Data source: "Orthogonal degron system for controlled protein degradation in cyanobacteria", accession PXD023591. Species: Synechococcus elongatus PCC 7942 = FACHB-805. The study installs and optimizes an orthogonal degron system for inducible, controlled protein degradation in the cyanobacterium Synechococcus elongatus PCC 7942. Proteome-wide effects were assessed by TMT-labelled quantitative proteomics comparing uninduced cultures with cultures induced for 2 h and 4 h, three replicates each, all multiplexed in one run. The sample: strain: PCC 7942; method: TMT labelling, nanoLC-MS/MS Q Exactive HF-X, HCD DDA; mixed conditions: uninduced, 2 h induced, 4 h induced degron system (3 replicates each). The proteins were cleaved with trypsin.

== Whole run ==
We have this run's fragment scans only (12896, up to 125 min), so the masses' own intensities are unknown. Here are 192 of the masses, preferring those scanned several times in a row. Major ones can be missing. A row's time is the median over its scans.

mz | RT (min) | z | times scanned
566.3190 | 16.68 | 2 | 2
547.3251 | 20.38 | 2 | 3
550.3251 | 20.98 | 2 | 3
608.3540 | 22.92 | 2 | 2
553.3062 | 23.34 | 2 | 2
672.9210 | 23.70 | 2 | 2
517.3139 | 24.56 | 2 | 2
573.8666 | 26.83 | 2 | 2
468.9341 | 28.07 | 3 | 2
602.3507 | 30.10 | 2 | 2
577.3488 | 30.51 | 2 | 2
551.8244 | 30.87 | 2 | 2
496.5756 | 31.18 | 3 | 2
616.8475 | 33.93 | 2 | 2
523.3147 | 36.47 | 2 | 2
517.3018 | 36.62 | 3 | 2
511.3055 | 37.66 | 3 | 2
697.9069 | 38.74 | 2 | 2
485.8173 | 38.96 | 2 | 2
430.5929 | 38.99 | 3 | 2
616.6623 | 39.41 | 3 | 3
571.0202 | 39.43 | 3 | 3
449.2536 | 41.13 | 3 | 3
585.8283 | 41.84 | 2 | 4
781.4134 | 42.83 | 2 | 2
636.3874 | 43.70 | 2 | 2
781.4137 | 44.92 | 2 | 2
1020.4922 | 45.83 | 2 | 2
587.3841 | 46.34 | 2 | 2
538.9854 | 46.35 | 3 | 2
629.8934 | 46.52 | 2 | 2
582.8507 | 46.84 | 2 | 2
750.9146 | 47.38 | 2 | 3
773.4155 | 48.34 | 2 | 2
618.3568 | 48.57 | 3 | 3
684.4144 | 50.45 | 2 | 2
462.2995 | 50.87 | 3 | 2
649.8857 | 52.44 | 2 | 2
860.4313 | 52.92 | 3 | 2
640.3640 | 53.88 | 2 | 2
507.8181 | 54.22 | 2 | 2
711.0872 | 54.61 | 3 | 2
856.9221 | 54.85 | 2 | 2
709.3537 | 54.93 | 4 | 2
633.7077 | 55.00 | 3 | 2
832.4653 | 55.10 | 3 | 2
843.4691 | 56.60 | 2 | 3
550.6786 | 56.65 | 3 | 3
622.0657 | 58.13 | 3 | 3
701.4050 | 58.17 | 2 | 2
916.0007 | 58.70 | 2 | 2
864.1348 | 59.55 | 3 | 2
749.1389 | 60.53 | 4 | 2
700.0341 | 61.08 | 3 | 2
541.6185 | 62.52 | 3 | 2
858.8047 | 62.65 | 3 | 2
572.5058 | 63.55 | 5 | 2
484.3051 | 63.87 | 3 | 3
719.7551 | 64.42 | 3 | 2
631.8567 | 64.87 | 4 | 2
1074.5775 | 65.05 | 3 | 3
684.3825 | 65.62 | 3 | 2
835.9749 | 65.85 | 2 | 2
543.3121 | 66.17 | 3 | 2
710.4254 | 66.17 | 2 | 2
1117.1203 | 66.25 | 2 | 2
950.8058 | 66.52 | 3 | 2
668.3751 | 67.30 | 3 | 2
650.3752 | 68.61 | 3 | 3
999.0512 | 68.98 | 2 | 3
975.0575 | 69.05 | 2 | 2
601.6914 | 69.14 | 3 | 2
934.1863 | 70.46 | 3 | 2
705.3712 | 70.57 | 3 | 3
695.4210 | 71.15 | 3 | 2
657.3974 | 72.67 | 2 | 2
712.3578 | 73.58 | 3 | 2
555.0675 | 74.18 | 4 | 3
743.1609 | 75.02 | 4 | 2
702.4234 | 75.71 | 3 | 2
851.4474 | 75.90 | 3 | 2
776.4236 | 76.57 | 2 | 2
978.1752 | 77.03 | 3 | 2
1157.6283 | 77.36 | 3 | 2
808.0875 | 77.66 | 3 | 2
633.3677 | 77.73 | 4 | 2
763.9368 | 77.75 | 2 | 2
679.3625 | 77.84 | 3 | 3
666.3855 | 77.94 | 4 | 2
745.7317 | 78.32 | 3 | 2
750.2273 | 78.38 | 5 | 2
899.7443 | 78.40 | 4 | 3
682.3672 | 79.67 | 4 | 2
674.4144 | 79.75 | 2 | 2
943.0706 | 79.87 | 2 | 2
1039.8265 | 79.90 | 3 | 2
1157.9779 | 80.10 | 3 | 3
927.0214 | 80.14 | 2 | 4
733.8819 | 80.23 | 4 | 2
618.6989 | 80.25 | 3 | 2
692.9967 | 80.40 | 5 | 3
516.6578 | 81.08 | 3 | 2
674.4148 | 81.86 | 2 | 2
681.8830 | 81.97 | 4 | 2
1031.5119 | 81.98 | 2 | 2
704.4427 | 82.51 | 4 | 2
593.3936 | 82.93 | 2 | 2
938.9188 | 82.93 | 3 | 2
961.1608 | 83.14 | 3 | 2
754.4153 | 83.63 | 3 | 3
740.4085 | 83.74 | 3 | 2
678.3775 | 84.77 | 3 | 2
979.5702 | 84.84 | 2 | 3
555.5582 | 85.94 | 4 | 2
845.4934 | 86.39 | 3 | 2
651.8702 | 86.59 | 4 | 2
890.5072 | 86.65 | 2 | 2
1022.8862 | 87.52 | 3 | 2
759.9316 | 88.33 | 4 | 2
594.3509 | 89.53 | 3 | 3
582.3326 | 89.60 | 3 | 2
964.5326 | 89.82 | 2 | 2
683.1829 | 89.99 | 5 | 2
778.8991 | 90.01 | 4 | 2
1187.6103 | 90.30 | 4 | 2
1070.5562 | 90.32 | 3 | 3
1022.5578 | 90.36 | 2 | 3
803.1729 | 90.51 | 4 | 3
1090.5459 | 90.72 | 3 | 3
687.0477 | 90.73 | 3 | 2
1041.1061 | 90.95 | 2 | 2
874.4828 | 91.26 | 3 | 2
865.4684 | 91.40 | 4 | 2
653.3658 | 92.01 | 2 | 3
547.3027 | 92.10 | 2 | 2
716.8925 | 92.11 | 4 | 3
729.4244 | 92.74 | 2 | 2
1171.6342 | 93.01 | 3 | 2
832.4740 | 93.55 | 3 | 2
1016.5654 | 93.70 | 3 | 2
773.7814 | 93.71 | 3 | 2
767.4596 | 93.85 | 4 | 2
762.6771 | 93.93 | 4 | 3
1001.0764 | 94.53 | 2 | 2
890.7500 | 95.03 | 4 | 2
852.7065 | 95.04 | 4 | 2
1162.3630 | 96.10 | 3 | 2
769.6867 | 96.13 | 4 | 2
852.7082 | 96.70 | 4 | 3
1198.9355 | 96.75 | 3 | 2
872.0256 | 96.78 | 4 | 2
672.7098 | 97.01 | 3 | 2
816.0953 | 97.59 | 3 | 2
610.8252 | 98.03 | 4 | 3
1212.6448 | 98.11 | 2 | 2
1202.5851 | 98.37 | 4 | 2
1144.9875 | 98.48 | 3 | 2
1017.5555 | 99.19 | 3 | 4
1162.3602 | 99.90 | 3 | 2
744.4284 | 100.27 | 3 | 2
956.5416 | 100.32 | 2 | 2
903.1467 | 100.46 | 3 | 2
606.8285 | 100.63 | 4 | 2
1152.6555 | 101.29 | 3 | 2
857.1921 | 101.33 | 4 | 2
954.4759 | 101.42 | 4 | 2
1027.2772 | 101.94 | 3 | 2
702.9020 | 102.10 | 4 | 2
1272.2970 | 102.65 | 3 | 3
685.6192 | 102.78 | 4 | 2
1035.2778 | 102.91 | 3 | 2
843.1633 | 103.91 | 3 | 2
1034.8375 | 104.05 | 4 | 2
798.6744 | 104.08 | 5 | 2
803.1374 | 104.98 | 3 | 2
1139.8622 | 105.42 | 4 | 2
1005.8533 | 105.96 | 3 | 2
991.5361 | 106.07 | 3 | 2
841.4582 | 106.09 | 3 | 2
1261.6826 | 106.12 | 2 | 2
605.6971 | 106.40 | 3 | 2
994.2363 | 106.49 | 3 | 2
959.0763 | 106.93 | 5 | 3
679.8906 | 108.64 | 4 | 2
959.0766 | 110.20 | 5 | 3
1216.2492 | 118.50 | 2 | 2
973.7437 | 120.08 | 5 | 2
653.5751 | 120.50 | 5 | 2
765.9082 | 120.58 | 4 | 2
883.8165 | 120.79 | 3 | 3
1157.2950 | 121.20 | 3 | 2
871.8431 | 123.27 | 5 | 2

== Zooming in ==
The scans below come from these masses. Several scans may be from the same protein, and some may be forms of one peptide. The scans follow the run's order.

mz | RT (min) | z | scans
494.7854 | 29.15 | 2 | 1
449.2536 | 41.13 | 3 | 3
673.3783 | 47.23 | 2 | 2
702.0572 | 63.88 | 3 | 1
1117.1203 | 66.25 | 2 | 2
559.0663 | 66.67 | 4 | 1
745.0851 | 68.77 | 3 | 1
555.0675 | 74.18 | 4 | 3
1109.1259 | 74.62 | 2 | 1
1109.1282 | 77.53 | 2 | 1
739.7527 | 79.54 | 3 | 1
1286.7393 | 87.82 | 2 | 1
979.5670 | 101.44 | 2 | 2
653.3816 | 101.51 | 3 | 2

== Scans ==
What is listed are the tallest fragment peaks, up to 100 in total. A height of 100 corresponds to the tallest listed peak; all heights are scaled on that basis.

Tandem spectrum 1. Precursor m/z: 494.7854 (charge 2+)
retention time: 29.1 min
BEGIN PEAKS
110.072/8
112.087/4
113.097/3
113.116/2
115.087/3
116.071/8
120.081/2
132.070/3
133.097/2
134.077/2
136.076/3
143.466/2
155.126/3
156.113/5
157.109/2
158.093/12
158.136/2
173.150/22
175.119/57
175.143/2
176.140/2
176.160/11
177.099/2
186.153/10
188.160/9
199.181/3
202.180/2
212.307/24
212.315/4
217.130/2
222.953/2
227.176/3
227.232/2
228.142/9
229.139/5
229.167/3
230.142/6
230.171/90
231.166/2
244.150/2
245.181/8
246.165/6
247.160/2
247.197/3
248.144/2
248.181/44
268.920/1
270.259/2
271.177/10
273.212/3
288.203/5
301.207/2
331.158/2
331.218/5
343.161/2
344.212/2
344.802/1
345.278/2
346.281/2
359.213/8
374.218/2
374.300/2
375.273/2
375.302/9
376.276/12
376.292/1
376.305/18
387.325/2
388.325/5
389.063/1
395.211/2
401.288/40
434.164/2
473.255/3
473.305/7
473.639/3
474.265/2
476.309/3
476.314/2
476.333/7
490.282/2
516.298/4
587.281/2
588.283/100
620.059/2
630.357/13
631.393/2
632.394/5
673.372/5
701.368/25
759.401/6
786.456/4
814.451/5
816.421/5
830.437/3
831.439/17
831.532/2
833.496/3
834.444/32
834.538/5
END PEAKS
Peak annotations: 175.119 = y1; 288.203 = y2; 401.288 = y3; 630.357 = y6; 359.213 = b1; 473.255 = b3; 588.283 = b4; 701.368 = b5; 814.451 = b6; 157.109 = y1-H2O; 158.093 = y1-NH3; 271.177 = y2-NH3; 331.218 = a1; 673.372 = a5; 786.456 = a6; 343.161 = internal-GGDI; 112.087 = immonium R-NH3; 230.171 = intact tag
Peptide call: [+229.1629]-EGGDILR
Match probability: 99%
Lower-ranked matches: none found
Protein: Ribulose bisphosphate carboxylase large chain (cbbL, Q31NB3)

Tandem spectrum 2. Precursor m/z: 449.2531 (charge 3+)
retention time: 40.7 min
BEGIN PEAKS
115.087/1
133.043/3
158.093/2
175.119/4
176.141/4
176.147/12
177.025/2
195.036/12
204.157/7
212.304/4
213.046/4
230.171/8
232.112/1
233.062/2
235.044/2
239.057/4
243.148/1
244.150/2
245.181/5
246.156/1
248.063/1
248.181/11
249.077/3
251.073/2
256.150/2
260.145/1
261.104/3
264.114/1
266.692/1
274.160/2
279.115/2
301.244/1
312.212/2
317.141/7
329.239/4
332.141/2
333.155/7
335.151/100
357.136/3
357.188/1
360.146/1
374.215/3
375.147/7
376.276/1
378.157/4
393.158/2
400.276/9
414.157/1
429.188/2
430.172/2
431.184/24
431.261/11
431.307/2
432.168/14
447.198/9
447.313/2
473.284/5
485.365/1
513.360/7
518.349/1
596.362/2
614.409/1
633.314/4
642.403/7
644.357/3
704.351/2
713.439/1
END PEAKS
Peak annotations: 175.119 = y1; 246.156 = y2; 374.215 = y3; 473.284 = y4; 633.314 = y5; 704.351 = y6; 329.239 = b1; 400.276 = b2; 513.360 = b3; 642.403 = b4; 713.439 = b5; 158.093 = y1-NH3; 357.188 = y3-NH3; 301.244 = a1; 485.365 = a3; 614.409 = a4; 133.043 = immonium C(cam); 230.171 = intact tag
Peptide call: [+229.1629]-VALEAC[+57.0215]VQAR
Match probability: 90%
Lower-ranked matches: none found
Protein: Ribulose bisphosphate carboxylase large chain (cbbL, Q31NB3)

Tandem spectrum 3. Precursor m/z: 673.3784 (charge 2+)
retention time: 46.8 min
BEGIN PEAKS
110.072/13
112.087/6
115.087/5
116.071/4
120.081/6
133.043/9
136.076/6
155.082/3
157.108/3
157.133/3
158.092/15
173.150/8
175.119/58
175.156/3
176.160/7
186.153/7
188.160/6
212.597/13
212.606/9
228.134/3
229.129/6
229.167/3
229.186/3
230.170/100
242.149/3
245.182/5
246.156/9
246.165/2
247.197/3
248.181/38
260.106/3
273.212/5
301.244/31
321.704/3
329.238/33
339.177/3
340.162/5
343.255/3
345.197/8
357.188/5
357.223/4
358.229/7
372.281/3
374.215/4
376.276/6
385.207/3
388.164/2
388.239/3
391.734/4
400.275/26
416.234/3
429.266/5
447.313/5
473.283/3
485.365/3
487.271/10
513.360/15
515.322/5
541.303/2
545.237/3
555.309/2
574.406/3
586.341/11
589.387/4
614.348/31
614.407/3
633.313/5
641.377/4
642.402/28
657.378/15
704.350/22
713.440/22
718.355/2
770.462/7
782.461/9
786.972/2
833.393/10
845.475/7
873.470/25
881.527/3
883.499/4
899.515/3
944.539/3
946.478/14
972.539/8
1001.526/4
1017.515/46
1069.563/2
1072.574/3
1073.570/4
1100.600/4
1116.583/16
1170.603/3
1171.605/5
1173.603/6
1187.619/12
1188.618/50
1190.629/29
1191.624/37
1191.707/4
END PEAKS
The same neutral mass as scan 2, at another charge, but 6 min later. The peaks in common include scan 2's b4, b5, y1, y2, y3, y4, y5 and y6.
Peak annotations: 175.119 = y1; 246.156 = y2; 374.215 = y3; 473.283 = y4; 633.313 = y5; 704.350 = y6; 833.393 = y7; 946.478 = y8; 1017.515 = y9; 329.238 = b1; 400.275 = b2; 513.360 = b3; 642.402 = b4; 713.440 = b5; 873.470 = b6; 972.539 = b7; 1100.600 = b8; 157.108 = y1-H2O; 158.092 = y1-NH3; 229.129 = y2-NH3; 357.188 = y3-NH3; 301.244 = a1; 372.281 = a2; 485.365 = a3; 614.407 = a4; 845.475 = a6; 944.539 = a7; 385.207 = internal-ALEA; 388.164 = internal-C[+57.0215]VQ; 112.087 = immonium R-NH3; 133.043 = immonium C(cam); 230.170 = intact tag
Peptide call: [+229.1629]-VALEAC[+57.0215]VQAR
Match probability: 99%
Lower-ranked matches: none found
Protein: Ribulose bisphosphate carboxylase large chain (cbbL, Q31NB3)

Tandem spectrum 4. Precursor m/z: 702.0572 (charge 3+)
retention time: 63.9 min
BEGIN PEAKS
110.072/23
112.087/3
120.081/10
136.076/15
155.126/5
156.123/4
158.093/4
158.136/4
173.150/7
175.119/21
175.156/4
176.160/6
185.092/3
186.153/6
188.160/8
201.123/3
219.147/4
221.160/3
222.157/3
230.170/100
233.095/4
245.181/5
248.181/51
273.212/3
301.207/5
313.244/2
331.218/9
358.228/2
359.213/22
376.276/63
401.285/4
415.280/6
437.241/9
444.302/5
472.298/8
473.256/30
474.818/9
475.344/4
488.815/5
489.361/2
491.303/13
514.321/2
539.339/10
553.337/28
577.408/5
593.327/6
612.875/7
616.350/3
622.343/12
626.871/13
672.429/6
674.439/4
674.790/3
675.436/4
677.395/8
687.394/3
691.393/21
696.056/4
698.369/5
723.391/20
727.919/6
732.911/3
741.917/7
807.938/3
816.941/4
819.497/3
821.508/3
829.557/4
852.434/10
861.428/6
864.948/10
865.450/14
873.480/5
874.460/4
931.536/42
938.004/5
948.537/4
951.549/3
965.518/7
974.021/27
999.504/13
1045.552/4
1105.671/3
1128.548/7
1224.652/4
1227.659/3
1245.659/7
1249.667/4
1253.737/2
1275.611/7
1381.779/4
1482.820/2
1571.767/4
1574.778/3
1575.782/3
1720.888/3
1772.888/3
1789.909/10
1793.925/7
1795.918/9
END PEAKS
Peak annotations: 376.276 = y1; 491.303 = y2; 622.343 = y3; 723.391 = y4; 852.434 = y5; 999.504 = y6; 1128.548 = y7; 1275.611 = y8; 816.941 = y9^2; 873.480 = y10^2; 359.213 = b1; 472.298 = b2; 829.557 = b3; 415.280 = b3^2; 488.815 = b4^2; 1105.671 = b5; 553.337 = b5^2; 626.871 = b6^2; 1381.779 = b7; 691.393 = b7^2; 1482.820 = b8; 741.917 = b8^2; 864.948 = b10^2; 807.938 = y9-H2O^2; 732.911 = b8-H2O^2; 331.218 = a1; 444.302 = a2; 696.056 = precursor-H2O^3; 120.081 = immonium F; 230.170 = intact tag; 865.450 = b10^2 13C
Peptide call: [+229.1629]-EIK[+229.1629]FEFETMDK[+229.1629]
Match probability: 99%
Lower-ranked matches: none found
Protein: Ribulose bisphosphate carboxylase large chain (cbbL, Q31NB3)

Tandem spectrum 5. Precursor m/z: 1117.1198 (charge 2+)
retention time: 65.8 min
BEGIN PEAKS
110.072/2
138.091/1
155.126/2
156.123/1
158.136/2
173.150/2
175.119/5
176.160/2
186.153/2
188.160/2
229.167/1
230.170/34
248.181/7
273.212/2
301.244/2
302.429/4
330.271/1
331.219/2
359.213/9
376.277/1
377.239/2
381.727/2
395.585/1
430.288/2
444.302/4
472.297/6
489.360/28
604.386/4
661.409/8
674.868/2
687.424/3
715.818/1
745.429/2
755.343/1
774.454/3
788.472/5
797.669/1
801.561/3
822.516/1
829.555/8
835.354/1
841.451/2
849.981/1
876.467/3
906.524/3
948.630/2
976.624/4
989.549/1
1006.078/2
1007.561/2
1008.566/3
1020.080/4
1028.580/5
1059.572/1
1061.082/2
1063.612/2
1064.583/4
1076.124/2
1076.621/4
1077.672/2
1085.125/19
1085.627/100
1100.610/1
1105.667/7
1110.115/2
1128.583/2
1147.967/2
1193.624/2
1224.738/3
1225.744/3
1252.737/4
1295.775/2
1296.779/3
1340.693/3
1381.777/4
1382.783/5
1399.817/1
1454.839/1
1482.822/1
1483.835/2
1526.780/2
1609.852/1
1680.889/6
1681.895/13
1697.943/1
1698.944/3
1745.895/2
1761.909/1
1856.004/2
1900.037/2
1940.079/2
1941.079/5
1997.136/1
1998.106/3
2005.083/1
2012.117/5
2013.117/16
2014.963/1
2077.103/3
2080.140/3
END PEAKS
Compared with scan 4, this peptide measures about 129.08 Da heavier. Shared peaks include scan 4's b1, b2, b3, b5, b7 and b8. Shifted by that mass: scan 4's y6 to 1128.583 (y7 here).
Peak annotations: 489.360 = y2; 604.386 = y3; 1128.583 = y7; 359.213 = b1; 472.297 = b2; 829.555 = b3; 976.624 = b4; 1105.667 = b5; 1252.737 = b6; 1381.777 = b7; 1482.822 = b8; 687.424 = y4-CH4SO; 788.472 = y5-CH4SO; 1064.583 = y7-CH4SO; 1193.624 = y8-CH4SO; 1340.693 = y9-CH4SO; 1697.943 = y10-CH4SO; 1680.889 = b10-CH4SO; 331.219 = a1; 444.302 = a2; 801.561 = a3; 948.630 = a4; 1077.672 = a5; 1224.738 = a6; 1454.839 = a8; 1085.125 = precursor-CH4SO^2; 230.170 = intact tag; 1225.744 = a6 13C; 1382.783 = b7 13C; 1483.835 = b8 13C
Peptide call: [+229.1629]-EIK[+229.1629]FEFETM[+15.9949]DK[+229.1629]L
Match probability: 99%
Lower-ranked matches: none found
Protein: Ribulose bisphosphate carboxylase large chain (cbbL, Q31NB3)

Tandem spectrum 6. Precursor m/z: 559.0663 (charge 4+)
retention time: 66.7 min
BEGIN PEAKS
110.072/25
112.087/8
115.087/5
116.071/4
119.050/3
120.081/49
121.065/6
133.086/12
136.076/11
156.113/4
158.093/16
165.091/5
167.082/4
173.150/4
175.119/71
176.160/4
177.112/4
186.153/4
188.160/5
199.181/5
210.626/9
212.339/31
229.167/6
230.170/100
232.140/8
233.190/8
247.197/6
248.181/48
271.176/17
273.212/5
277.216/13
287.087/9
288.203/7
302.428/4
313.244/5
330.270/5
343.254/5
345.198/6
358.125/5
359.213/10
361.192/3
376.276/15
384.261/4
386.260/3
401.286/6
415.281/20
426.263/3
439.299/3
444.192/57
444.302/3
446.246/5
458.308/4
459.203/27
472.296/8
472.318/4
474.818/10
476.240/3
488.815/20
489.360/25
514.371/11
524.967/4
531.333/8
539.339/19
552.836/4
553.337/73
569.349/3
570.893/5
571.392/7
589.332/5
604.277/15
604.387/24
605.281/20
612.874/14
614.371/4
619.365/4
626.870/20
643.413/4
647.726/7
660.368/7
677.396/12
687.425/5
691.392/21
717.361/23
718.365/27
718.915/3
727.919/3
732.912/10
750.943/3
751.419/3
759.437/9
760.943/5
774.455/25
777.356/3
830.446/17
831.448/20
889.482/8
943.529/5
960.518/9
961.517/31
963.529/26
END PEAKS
Same neutral mass as scan 5, in a different charge state. Shared peaks include scan 5's b1, b2, y2 and y3.
Peak annotations: 489.360 = y2; 604.387 = y3; 751.419 = y4; 359.213 = b1; 472.296 = b2; 415.281 = b3^2; 488.815 = b4^2; 553.337 = b5^2; 626.870 = b6^2; 691.392 = b7^2; 687.425 = y4-CH4SO; 732.912 = b8-H2O^2; 444.302 = a2; 120.081 = immonium F; 230.170 = intact tag
Peptide call: [+229.1629]-EIK[+229.1629]FEFETM[+15.9949]DK[+229.1629]L
Match probability: 99%
Lower-ranked matches: none found
Protein: Ribulose bisphosphate carboxylase large chain (cbbL, Q31NB3)
Likely co-fragmented peptide: [+229.1629]-DMEIILR (2+), giving 175.119 = y1; 288.203 = y2; 401.286 = y3; 476.240 = b2; 514.371 = y4; 605.281 = b3; 643.413 = y5; 718.365 = b4; 774.455 = y6; 831.448 = b5

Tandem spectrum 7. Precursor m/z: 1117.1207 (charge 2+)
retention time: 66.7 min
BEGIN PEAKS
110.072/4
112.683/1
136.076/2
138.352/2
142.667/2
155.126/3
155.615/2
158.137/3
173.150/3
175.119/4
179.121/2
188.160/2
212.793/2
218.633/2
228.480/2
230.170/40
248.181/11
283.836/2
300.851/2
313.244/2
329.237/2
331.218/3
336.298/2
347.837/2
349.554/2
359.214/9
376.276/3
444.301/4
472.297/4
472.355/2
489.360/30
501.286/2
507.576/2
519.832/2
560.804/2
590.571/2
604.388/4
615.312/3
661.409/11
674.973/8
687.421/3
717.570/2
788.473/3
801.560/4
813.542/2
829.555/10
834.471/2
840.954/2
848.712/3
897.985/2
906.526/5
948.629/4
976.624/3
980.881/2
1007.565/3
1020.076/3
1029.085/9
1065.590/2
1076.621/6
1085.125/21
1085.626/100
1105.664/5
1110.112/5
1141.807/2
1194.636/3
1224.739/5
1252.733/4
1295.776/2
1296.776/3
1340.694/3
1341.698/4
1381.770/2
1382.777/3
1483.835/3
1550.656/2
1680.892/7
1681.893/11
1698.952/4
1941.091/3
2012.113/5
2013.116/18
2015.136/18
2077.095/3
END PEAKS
Same precursor as scan 5. The peaks in common include scan 5's b2, b3, b4, b5, b6, b7, y2 and y3.
Peak annotations: 489.360 = y2; 604.388 = y3; 359.214 = b1; 472.297 = b2; 829.555 = b3; 976.624 = b4; 1105.664 = b5; 1252.733 = b6; 1381.770 = b7; 687.421 = y4-CH4SO; 788.473 = y5-CH4SO; 1340.694 = y9-CH4SO; 1680.892 = b10-CH4SO; 331.218 = a1; 444.301 = a2; 801.560 = a3; 948.629 = a4; 1224.739 = a6; 1085.125 = precursor-CH4SO^2; 230.170 = intact tag; 1341.698 = y9-CH4SO 13C; 1382.777 = b7 13C; 1681.893 = b10-CH4SO 13C
Peptide call: [+229.1629]-EIK[+229.1629]FEFETM[+15.9949]DK[+229.1629]L
Match probability: 99%
Lower-ranked matches: none found
Protein: Ribulose bisphosphate carboxylase large chain (cbbL, Q31NB3)

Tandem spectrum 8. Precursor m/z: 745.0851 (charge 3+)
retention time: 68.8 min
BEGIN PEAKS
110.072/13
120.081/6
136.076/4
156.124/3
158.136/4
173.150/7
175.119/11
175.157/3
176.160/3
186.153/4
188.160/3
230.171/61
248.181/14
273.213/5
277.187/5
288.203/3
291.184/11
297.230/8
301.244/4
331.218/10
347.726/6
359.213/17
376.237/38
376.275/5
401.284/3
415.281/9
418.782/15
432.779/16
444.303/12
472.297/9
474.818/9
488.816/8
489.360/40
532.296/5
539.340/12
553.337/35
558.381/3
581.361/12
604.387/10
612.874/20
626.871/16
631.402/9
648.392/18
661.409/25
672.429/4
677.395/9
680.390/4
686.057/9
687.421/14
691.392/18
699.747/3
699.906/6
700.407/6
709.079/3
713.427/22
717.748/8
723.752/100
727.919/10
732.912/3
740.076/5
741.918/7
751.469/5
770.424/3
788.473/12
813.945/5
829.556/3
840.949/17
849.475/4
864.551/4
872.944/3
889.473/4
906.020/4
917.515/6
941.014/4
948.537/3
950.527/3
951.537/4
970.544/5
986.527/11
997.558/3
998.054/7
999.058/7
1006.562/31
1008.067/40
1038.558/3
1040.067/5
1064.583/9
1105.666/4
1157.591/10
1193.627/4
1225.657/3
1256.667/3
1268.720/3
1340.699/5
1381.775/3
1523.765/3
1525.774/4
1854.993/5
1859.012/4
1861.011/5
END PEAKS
Same neutral mass as scan 6, at another charge, but 2 min later. Recurring here: scan 6's b2, b3^2, b4^2, b5^2, b6^2, b7^2, y2 and y3.
Peak annotations: 489.360 = y2; 604.387 = y3; 359.213 = b1; 472.297 = b2; 829.556 = b3; 415.281 = b3^2; 488.816 = b4^2; 1105.666 = b5; 553.337 = b5^2; 626.871 = b6^2; 1381.775 = b7; 691.392 = b7^2; 741.918 = b8^2; 872.944 = b10^2; 687.421 = y4-CH4SO; 788.473 = y5-CH4SO; 917.515 = y6-CH4SO; 1064.583 = y7-CH4SO; 1193.627 = y8-CH4SO; 1340.699 = y9-CH4SO; 732.912 = b8-H2O^2; 331.218 = a1; 444.303 = a2; 723.752 = precursor-CH4SO^3; 120.081 = immonium F; 230.171 = intact tag
Peptide call: [+229.1629]-EIK[+229.1629]FEFETM[+15.9949]DK[+229.1629]L
Match probability: 99%
Lower-ranked matches: none found
Protein: Ribulose bisphosphate carboxylase large chain (cbbL, Q31NB3)

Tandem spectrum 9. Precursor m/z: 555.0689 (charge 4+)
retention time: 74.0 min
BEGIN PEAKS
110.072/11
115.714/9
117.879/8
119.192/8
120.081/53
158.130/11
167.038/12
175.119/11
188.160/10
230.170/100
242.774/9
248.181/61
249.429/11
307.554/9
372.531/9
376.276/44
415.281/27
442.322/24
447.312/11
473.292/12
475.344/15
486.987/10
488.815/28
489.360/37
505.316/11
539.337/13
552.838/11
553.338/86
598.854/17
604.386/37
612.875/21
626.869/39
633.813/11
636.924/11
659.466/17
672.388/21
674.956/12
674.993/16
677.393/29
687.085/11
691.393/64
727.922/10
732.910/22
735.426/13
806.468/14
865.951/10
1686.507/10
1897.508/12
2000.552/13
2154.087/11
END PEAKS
Compared with scan 8, the neutral mass is about 15.99 Da lighter. Shared peaks include that scan's b3^2, b4^2, b5^2, b6^2, b7^2, y2 and y3.
Peak annotations: 489.360 = y2; 604.386 = y3; 735.426 = y4; 415.281 = b3^2; 488.815 = b4^2; 553.338 = b5^2; 626.869 = b6^2; 691.393 = b7^2; 732.910 = b8-H2O^2; 120.081 = immonium F; 230.170 = intact tag
Peptide call: [+229.1629]-EIK[+229.1629]FEFETMDK[+229.1629]L
Match probability: 99%
Lower-ranked matches: none found
Protein: Ribulose bisphosphate carboxylase large chain (cbbL, Q31NB3)

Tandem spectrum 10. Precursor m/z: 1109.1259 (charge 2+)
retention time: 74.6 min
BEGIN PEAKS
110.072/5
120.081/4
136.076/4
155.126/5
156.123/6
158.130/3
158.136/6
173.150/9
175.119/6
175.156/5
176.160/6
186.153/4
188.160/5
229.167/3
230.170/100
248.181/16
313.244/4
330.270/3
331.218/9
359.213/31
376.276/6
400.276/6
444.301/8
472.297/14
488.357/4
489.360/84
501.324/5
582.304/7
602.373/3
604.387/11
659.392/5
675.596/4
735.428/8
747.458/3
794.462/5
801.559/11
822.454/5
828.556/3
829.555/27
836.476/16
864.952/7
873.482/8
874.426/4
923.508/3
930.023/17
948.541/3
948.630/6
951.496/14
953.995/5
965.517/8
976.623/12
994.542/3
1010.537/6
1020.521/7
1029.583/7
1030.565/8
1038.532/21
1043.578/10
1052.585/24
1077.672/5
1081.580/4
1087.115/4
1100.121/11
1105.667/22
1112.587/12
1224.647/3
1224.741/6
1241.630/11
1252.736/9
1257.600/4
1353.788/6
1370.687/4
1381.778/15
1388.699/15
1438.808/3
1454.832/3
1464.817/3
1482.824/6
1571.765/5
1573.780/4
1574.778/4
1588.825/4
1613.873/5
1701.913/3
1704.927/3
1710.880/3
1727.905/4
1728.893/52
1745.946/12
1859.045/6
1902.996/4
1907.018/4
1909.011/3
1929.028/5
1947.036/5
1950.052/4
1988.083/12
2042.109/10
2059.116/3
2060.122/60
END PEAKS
Same neutral mass as scan 9, at another charge. Recurring here: that scan's y2, y3 and y4.
Peak annotations: 489.360 = y2; 604.387 = y3; 735.428 = y4; 836.476 = y5; 965.517 = y6; 1112.587 = y7; 1241.630 = y8; 1388.699 = y9; 1745.946 = y10; 873.482 = y10^2; 1859.045 = y11; 930.023 = y11^2; 359.213 = b1; 472.297 = b2; 829.555 = b3; 976.623 = b4; 1105.667 = b5; 1252.736 = b6; 1381.778 = b7; 1482.824 = b8; 1613.873 = b9; 1728.893 = b10; 864.952 = b10^2; 1043.578 = b11^2; 1370.687 = y9-H2O; 1464.817 = b8-H2O; 1710.880 = b10-H2O; 331.218 = a1; 444.301 = a2; 801.559 = a3; 948.630 = a4; 1077.672 = a5; 1224.741 = a6; 1353.788 = a7; 1454.832 = a8; 1100.121 = precursor-H2O^2; 747.458 = internal-IK[+229.1629]FE; 120.081 = immonium F; 230.170 = intact tag
Peptide call: [+229.1629]-EIK[+229.1629]FEFETMDK[+229.1629]L
Match probability: 99%
Lower-ranked matches: none found
Protein: Ribulose bisphosphate carboxylase large chain (cbbL, Q31NB3)

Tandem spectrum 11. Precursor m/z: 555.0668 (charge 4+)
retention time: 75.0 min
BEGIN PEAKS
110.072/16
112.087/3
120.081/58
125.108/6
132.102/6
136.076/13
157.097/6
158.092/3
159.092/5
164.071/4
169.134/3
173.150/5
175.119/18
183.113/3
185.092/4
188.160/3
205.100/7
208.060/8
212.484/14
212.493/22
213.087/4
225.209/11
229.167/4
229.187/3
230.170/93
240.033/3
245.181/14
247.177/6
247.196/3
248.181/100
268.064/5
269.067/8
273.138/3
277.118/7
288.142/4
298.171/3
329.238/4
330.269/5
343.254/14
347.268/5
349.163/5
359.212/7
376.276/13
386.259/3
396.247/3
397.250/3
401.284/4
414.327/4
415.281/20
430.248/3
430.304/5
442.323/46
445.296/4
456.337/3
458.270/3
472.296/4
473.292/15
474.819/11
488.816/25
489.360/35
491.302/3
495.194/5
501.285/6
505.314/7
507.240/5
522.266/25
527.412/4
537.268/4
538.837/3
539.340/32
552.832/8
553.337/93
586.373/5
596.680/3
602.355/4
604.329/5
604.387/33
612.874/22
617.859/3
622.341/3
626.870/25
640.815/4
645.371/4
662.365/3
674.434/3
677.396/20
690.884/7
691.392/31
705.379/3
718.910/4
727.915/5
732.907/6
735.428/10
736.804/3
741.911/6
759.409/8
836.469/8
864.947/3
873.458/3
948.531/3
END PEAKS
Same neutral mass as scan 10, at another charge and at about the same time. The peaks in common include that scan's b1, b2, b10^2, y2, y3, y4 and y5.
Peak annotations: 132.102 = y1; 489.360 = y2; 245.181 = y2^2; 604.387 = y3; 735.428 = y4; 836.469 = y5; 359.212 = b1; 472.296 = b2; 415.281 = b3^2; 488.816 = b4^2; 553.337 = b5^2; 626.870 = b6^2; 691.392 = b7^2; 741.911 = b8^2; 864.947 = b10^2; 586.373 = y3-H2O; 617.859 = b6-H2O^2; 732.907 = b8-H2O^2; 604.329 = internal-MDK[+229.1629]; 705.379 = internal-TMDK[+229.1629]; 120.081 = immonium F; 230.170 = intact tag
Peptide call: [+229.1629]-EIK[+229.1629]FEFETMDK[+229.1629]L
Match probability: 99%
Lower-ranked matches: none found
Protein: Ribulose bisphosphate carboxylase large chain (cbbL, Q31NB3)

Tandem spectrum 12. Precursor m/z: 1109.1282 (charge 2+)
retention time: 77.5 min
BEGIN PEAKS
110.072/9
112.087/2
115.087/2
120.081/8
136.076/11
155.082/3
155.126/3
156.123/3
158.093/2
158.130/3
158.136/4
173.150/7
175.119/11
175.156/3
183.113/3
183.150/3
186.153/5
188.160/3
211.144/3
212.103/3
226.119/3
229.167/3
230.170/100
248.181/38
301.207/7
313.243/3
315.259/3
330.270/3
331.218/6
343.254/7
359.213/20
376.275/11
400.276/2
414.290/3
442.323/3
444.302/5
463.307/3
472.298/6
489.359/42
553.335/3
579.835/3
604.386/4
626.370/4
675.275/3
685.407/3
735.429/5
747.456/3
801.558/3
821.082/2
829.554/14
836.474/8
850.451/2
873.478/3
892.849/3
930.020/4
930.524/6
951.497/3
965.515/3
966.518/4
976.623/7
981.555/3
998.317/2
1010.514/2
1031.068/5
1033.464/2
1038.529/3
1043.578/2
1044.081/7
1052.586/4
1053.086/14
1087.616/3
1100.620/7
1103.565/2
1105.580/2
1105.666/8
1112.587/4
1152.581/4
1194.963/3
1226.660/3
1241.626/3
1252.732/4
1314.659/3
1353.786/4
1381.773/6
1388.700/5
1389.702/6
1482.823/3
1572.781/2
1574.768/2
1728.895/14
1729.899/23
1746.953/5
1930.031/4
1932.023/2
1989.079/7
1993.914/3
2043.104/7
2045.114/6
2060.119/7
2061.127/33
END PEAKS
Same neutral mass as scan 11, at another charge, but 3 min later. The peaks in common include scan 11's b1, b2, y2, y3, y4 and y5.
Peak annotations: 489.359 = y2; 604.386 = y3; 735.429 = y4; 836.474 = y5; 965.515 = y6; 1112.587 = y7; 1241.626 = y8; 1388.700 = y9; 873.478 = y10^2; 930.020 = y11^2; 359.213 = b1; 472.298 = b2; 829.554 = b3; 976.623 = b4; 1105.666 = b5; 1252.732 = b6; 1381.773 = b7; 1482.823 = b8; 1728.895 = b10; 1043.578 = b11^2; 331.218 = a1; 444.302 = a2; 801.558 = a3; 1353.786 = a7; 1100.620 = precursor-NH3^2; 747.456 = internal-IK[+229.1629]FE; 120.081 = immonium F; 230.170 = intact tag; 930.524 = y11^2 13C; 1389.702 = y9 13C; 1729.899 = b10 13C
Peptide call: [+229.1629]-EIK[+229.1629]FEFETMDK[+229.1629]L
Match probability: 99%
Lower-ranked matches: none found
Protein: Ribulose bisphosphate carboxylase large chain (cbbL, Q31NB3)

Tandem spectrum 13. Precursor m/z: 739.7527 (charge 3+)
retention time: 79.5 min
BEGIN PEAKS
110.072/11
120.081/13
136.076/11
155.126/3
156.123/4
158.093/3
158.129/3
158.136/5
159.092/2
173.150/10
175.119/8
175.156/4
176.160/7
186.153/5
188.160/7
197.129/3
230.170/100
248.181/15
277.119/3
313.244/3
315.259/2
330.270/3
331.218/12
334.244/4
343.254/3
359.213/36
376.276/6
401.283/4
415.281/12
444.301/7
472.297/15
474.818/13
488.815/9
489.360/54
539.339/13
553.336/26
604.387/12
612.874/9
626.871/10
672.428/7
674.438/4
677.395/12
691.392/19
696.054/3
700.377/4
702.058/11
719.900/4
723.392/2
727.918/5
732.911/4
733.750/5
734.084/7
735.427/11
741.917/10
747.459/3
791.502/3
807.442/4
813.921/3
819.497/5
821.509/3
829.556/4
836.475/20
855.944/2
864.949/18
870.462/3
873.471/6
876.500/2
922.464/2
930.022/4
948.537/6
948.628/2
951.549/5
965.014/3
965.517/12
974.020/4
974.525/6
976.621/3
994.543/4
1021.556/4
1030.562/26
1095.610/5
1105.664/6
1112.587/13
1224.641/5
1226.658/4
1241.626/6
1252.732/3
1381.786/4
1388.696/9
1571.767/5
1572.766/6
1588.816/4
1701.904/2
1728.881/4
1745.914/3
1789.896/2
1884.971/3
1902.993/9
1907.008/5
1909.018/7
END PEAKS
Same neutral mass as scan 10, in a different charge state, but 5 min later. The peaks in common include that scan's y3, y4, y5, y6, y7, y8, y9 and y11^2.
Peak annotations: 489.360 = y2; 604.387 = y3; 735.427 = y4; 836.475 = y5; 965.517 = y6; 1112.587 = y7; 1241.626 = y8; 1388.696 = y9; 930.022 = y11^2; 359.213 = b1; 472.297 = b2; 829.556 = b3; 415.281 = b3^2; 976.621 = b4; 488.815 = b4^2; 1105.664 = b5; 553.336 = b5^2; 1252.732 = b6; 626.871 = b6^2; 1381.786 = b7; 691.392 = b7^2; 741.917 = b8^2; 807.442 = b9^2; 1728.881 = b10; 864.949 = b10^2; 732.911 = b8-H2O^2; 855.944 = b10-H2O^2; 331.218 = a1; 444.301 = a2; 948.628 = a4; 733.750 = precursor-H2O^3; 734.084 = precursor-NH3^3; 277.119 = internal-FE; 747.459 = internal-IK[+229.1629]FE; 120.081 = immonium F; 230.170 = intact tag
Peptide call: [+229.1629]-EIK[+229.1629]FEFETMDK[+229.1629]L
Match probability: 99%
Lower-ranked matches: none found
Protein: Ribulose bisphosphate carboxylase large chain (cbbL, Q31NB3)

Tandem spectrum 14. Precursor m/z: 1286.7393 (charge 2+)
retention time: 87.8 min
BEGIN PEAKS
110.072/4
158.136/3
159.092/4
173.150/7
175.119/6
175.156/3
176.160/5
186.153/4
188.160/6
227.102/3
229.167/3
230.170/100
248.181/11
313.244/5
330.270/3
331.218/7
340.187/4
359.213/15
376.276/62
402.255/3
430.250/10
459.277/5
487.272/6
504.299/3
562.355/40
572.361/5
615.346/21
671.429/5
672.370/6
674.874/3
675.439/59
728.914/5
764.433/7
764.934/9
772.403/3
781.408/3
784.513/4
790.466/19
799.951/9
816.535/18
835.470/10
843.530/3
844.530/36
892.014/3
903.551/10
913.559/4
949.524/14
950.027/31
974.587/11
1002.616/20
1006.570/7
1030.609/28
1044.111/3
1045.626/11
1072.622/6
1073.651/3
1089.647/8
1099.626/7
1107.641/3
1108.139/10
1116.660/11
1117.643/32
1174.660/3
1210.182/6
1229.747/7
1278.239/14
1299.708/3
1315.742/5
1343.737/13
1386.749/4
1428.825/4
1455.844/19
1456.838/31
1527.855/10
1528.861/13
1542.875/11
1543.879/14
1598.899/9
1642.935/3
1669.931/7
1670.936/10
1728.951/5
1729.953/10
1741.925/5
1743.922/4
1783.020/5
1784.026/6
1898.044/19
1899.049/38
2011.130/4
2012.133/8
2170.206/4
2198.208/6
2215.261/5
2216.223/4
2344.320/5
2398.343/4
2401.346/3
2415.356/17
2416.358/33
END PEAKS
Peak annotations: 376.276 = y1; 562.355 = y2; 675.439 = y3; 790.466 = y4; 903.551 = y5; 974.587 = y6; 1045.626 = y7; 1116.660 = y8; 1229.747 = y9; 1455.844 = y11; 1542.875 = y12; 1728.951 = y13; 1107.641 = y16^2; 359.213 = b1; 430.250 = b2; 487.272 = b3; 844.530 = b4; 1030.609 = b5; 1117.643 = b6; 1343.737 = b8; 672.370 = b8^2; 728.914 = b9^2; 1527.855 = b10; 764.433 = b10^2; 1598.899 = b11; 799.951 = b11^2; 1669.931 = b12; 835.470 = b12^2; 1783.020 = b13; 892.014 = b13^2; 1898.044 = b14; 949.524 = b14^2; 2011.130 = b15; 1099.626 = b6-H2O; 331.218 = a1; 402.255 = a2; 459.277 = a3; 816.535 = a4; 1002.616 = a5; 1089.647 = a6; 1315.742 = a8; 1278.239 = precursor-NH3^2; 227.102 = internal-PE; 340.187 = internal-PEL; 159.092 = immonium W; 230.170 = intact tag; 764.934 = b10^2 13C; 950.027 = b14^2 13C; 1456.838 = y11 13C; 1528.861 = b10 13C; 1543.879 = y12 13C; 1670.936 = b12 13C; 1729.953 = y13 13C; 1784.026 = b13 13C; 1899.049 = b14 13C; 2012.133 = b15 13C
Peptide call: [+229.1629]-EAGK[+229.1629]WSPELAAALDLWK[+229.1629]
Match probability: 99%
Lower-ranked matches: none found
Protein: Ribulose bisphosphate carboxylase large chain (cbbL, Q31NB3)

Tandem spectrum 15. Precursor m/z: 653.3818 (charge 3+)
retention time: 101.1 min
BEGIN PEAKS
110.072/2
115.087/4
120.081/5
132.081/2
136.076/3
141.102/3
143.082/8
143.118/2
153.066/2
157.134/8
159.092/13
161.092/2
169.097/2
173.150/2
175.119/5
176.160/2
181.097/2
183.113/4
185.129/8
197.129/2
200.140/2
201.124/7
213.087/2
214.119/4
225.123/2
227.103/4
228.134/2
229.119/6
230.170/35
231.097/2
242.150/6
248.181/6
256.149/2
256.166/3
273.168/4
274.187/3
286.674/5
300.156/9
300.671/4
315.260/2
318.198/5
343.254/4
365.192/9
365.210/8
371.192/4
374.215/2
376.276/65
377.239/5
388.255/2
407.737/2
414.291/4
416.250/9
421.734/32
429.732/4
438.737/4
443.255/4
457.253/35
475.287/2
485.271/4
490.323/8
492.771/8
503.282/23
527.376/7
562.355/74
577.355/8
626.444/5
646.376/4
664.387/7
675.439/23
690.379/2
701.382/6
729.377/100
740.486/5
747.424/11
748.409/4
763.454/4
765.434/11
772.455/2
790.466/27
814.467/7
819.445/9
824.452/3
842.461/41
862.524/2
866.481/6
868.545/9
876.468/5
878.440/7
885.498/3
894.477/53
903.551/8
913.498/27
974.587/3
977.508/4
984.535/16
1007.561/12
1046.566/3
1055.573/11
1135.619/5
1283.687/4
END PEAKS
Against scan 14, the neutral mass is about 614.34 Da lighter. The peaks in common include that scan's y1, y2, y3, y4, y5 and y6. Shifted by that mass: that scan's b10 to 913.498 (b6 here), b12 to 1055.573 (b8 here), b14 to 1283.687 (b10 here).
Peak annotations: 376.276 = y1; 562.355 = y2; 675.439 = y3; 790.466 = y4; 903.551 = y5; 974.587 = y6; 416.250 = b1; 503.282 = b2; 729.377 = b4; 842.461 = b5; 913.498 = b6; 984.535 = b7; 1055.573 = b8; 1283.687 = b10; 273.168 = y2-NH3^2; 772.455 = y4-H2O; 485.271 = b2-H2O; 824.452 = b5-H2O; 388.255 = a1; 475.287 = a2; 701.382 = a4; 814.467 = a5; 885.498 = a6; 115.087 = internal-AA-CO; 143.082 = internal-AA; 157.134 = internal-LA-CO; 185.129 = internal-LA; 201.124 = internal-LD-CO; 214.119 = internal-AAA; 227.103 = internal-PE; 229.119 = internal-LD; 256.166 = internal-LAA; 300.156 = internal-ALD; 371.192 = internal-AALD; 159.092 = immonium W; 230.170 = intact tag
Peptide call: [+229.1629]-WSPELAAALDLWK[+229.1629]
Match probability: 99%
Lower-ranked matches: none found
Protein: Ribulose bisphosphate carboxylase large chain (cbbL, Q31NB3)

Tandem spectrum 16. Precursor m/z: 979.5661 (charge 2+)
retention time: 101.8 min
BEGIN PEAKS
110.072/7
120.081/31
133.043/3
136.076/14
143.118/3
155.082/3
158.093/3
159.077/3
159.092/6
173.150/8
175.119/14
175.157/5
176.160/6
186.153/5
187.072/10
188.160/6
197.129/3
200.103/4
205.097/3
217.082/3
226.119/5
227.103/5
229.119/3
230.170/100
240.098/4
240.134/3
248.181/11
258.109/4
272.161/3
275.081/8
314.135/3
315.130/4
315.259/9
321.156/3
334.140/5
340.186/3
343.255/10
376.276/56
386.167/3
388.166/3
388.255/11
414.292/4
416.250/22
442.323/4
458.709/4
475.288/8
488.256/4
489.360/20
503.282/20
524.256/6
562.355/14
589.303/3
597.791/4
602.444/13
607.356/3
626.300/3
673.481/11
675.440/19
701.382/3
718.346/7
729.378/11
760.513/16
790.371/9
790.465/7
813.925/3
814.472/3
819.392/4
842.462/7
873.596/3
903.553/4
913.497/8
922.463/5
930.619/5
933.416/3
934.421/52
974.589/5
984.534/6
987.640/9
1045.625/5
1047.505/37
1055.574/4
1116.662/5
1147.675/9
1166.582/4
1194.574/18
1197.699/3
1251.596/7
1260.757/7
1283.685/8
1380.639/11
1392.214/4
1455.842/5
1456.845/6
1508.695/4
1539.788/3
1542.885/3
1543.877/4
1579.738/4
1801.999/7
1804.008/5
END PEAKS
Same neutral mass as scan 15, in a different charge state. The peaks in common include that scan's b8, b10, y1, y2, y3, y4, y5 and y6.
Peak annotations: 376.276 = y1; 562.355 = y2; 675.440 = y3; 790.465 = y4; 903.553 = y5; 974.589 = y6; 1045.625 = y7; 1116.662 = y8; 1455.842 = y11; 1542.885 = y12; 416.250 = b1; 503.282 = b2; 729.378 = b4; 842.462 = b5; 913.497 = b6; 984.534 = b7; 1055.574 = b8; 1283.685 = b10; 388.255 = a1; 475.288 = a2; 701.382 = a4; 814.472 = a5; 314.135 = internal-SPE; 340.186 = internal-PEL; 159.092 = immonium W; 230.170 = intact tag; 1456.845 = y11 13C; 1543.877 = y12 13C
Peptide call: [+229.1629]-WSPELAAALDLWK[+229.1629]
Match probability: 99%
Lower-ranked matches: none found
Protein: Ribulose bisphosphate carboxylase large chain (cbbL, Q31NB3)
Likely co-fragmented peptide: [+229.1629]-EETETDLFGEQAVLC[+57.0215]GGLSALIK[+229.1629] (3+), giving 488.256 = b2; 489.360 = y2; 589.303 = b3; 602.444 = y3; 673.481 = y4; 718.346 = b4; 760.513 = y5; 819.392 = b5; 873.596 = y6; 930.619 = y7; 934.421 = b6; 987.640 = y8; 1047.505 = b7; 1147.675 = y9; 1194.574 = b8; 1251.596 = b9; 1260.757 = y10; 1380.639 = b10; 1508.695 = b11; 1579.738 = b12

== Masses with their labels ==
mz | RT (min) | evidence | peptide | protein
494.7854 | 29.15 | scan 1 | [+229.1629]-EGGDILR | cbbL
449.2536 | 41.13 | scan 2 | [+229.1629]-VALEAC[+57.0215]VQAR | cbbL
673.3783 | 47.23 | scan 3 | [+229.1629]-VALEAC[+57.0215]VQAR | cbbL
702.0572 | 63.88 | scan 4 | [+229.1629]-EIK[+229.1629]FEFETMDK[+229.1629] | cbbL
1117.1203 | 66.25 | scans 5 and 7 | [+229.1629]-EIK[+229.1629]FEFETM[+15.9949]DK[+229.1629]L | cbbL
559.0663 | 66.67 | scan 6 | [+229.1629]-EIK[+229.1629]FEFETM[+15.9949]DK[+229.1629]L | cbbL
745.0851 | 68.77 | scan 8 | [+229.1629]-EIK[+229.1629]FEFETM[+15.9949]DK[+229.1629]L | cbbL
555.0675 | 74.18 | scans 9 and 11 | [+229.1629]-EIK[+229.1629]FEFETMDK[+229.1629]L | cbbL
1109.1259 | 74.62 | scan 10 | [+229.1629]-EIK[+229.1629]FEFETMDK[+229.1629]L | cbbL
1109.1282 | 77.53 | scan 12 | [+229.1629]-EIK[+229.1629]FEFETMDK[+229.1629]L | cbbL
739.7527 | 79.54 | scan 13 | [+229.1629]-EIK[+229.1629]FEFETMDK[+229.1629]L | cbbL
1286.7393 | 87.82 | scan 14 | [+229.1629]-EAGK[+229.1629]WSPELAAALDLWK[+229.1629] | cbbL
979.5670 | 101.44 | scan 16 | [+229.1629]-WSPELAAALDLWK[+229.1629] | cbbL
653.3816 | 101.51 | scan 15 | [+229.1629]-WSPELAAALDLWK[+229.1629] | cbbL

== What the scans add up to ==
- Scans 1, 2, 3, 4, 5, 6, 7, 8, 9, 10, 11, 12, 13, 14, 15 and 16: 6 peptides of Ribulose bisphosphate carboxylase large chain (cbbL, Q31NB3). These scans cover residues 419-428 and 437-472 of its 472 residues.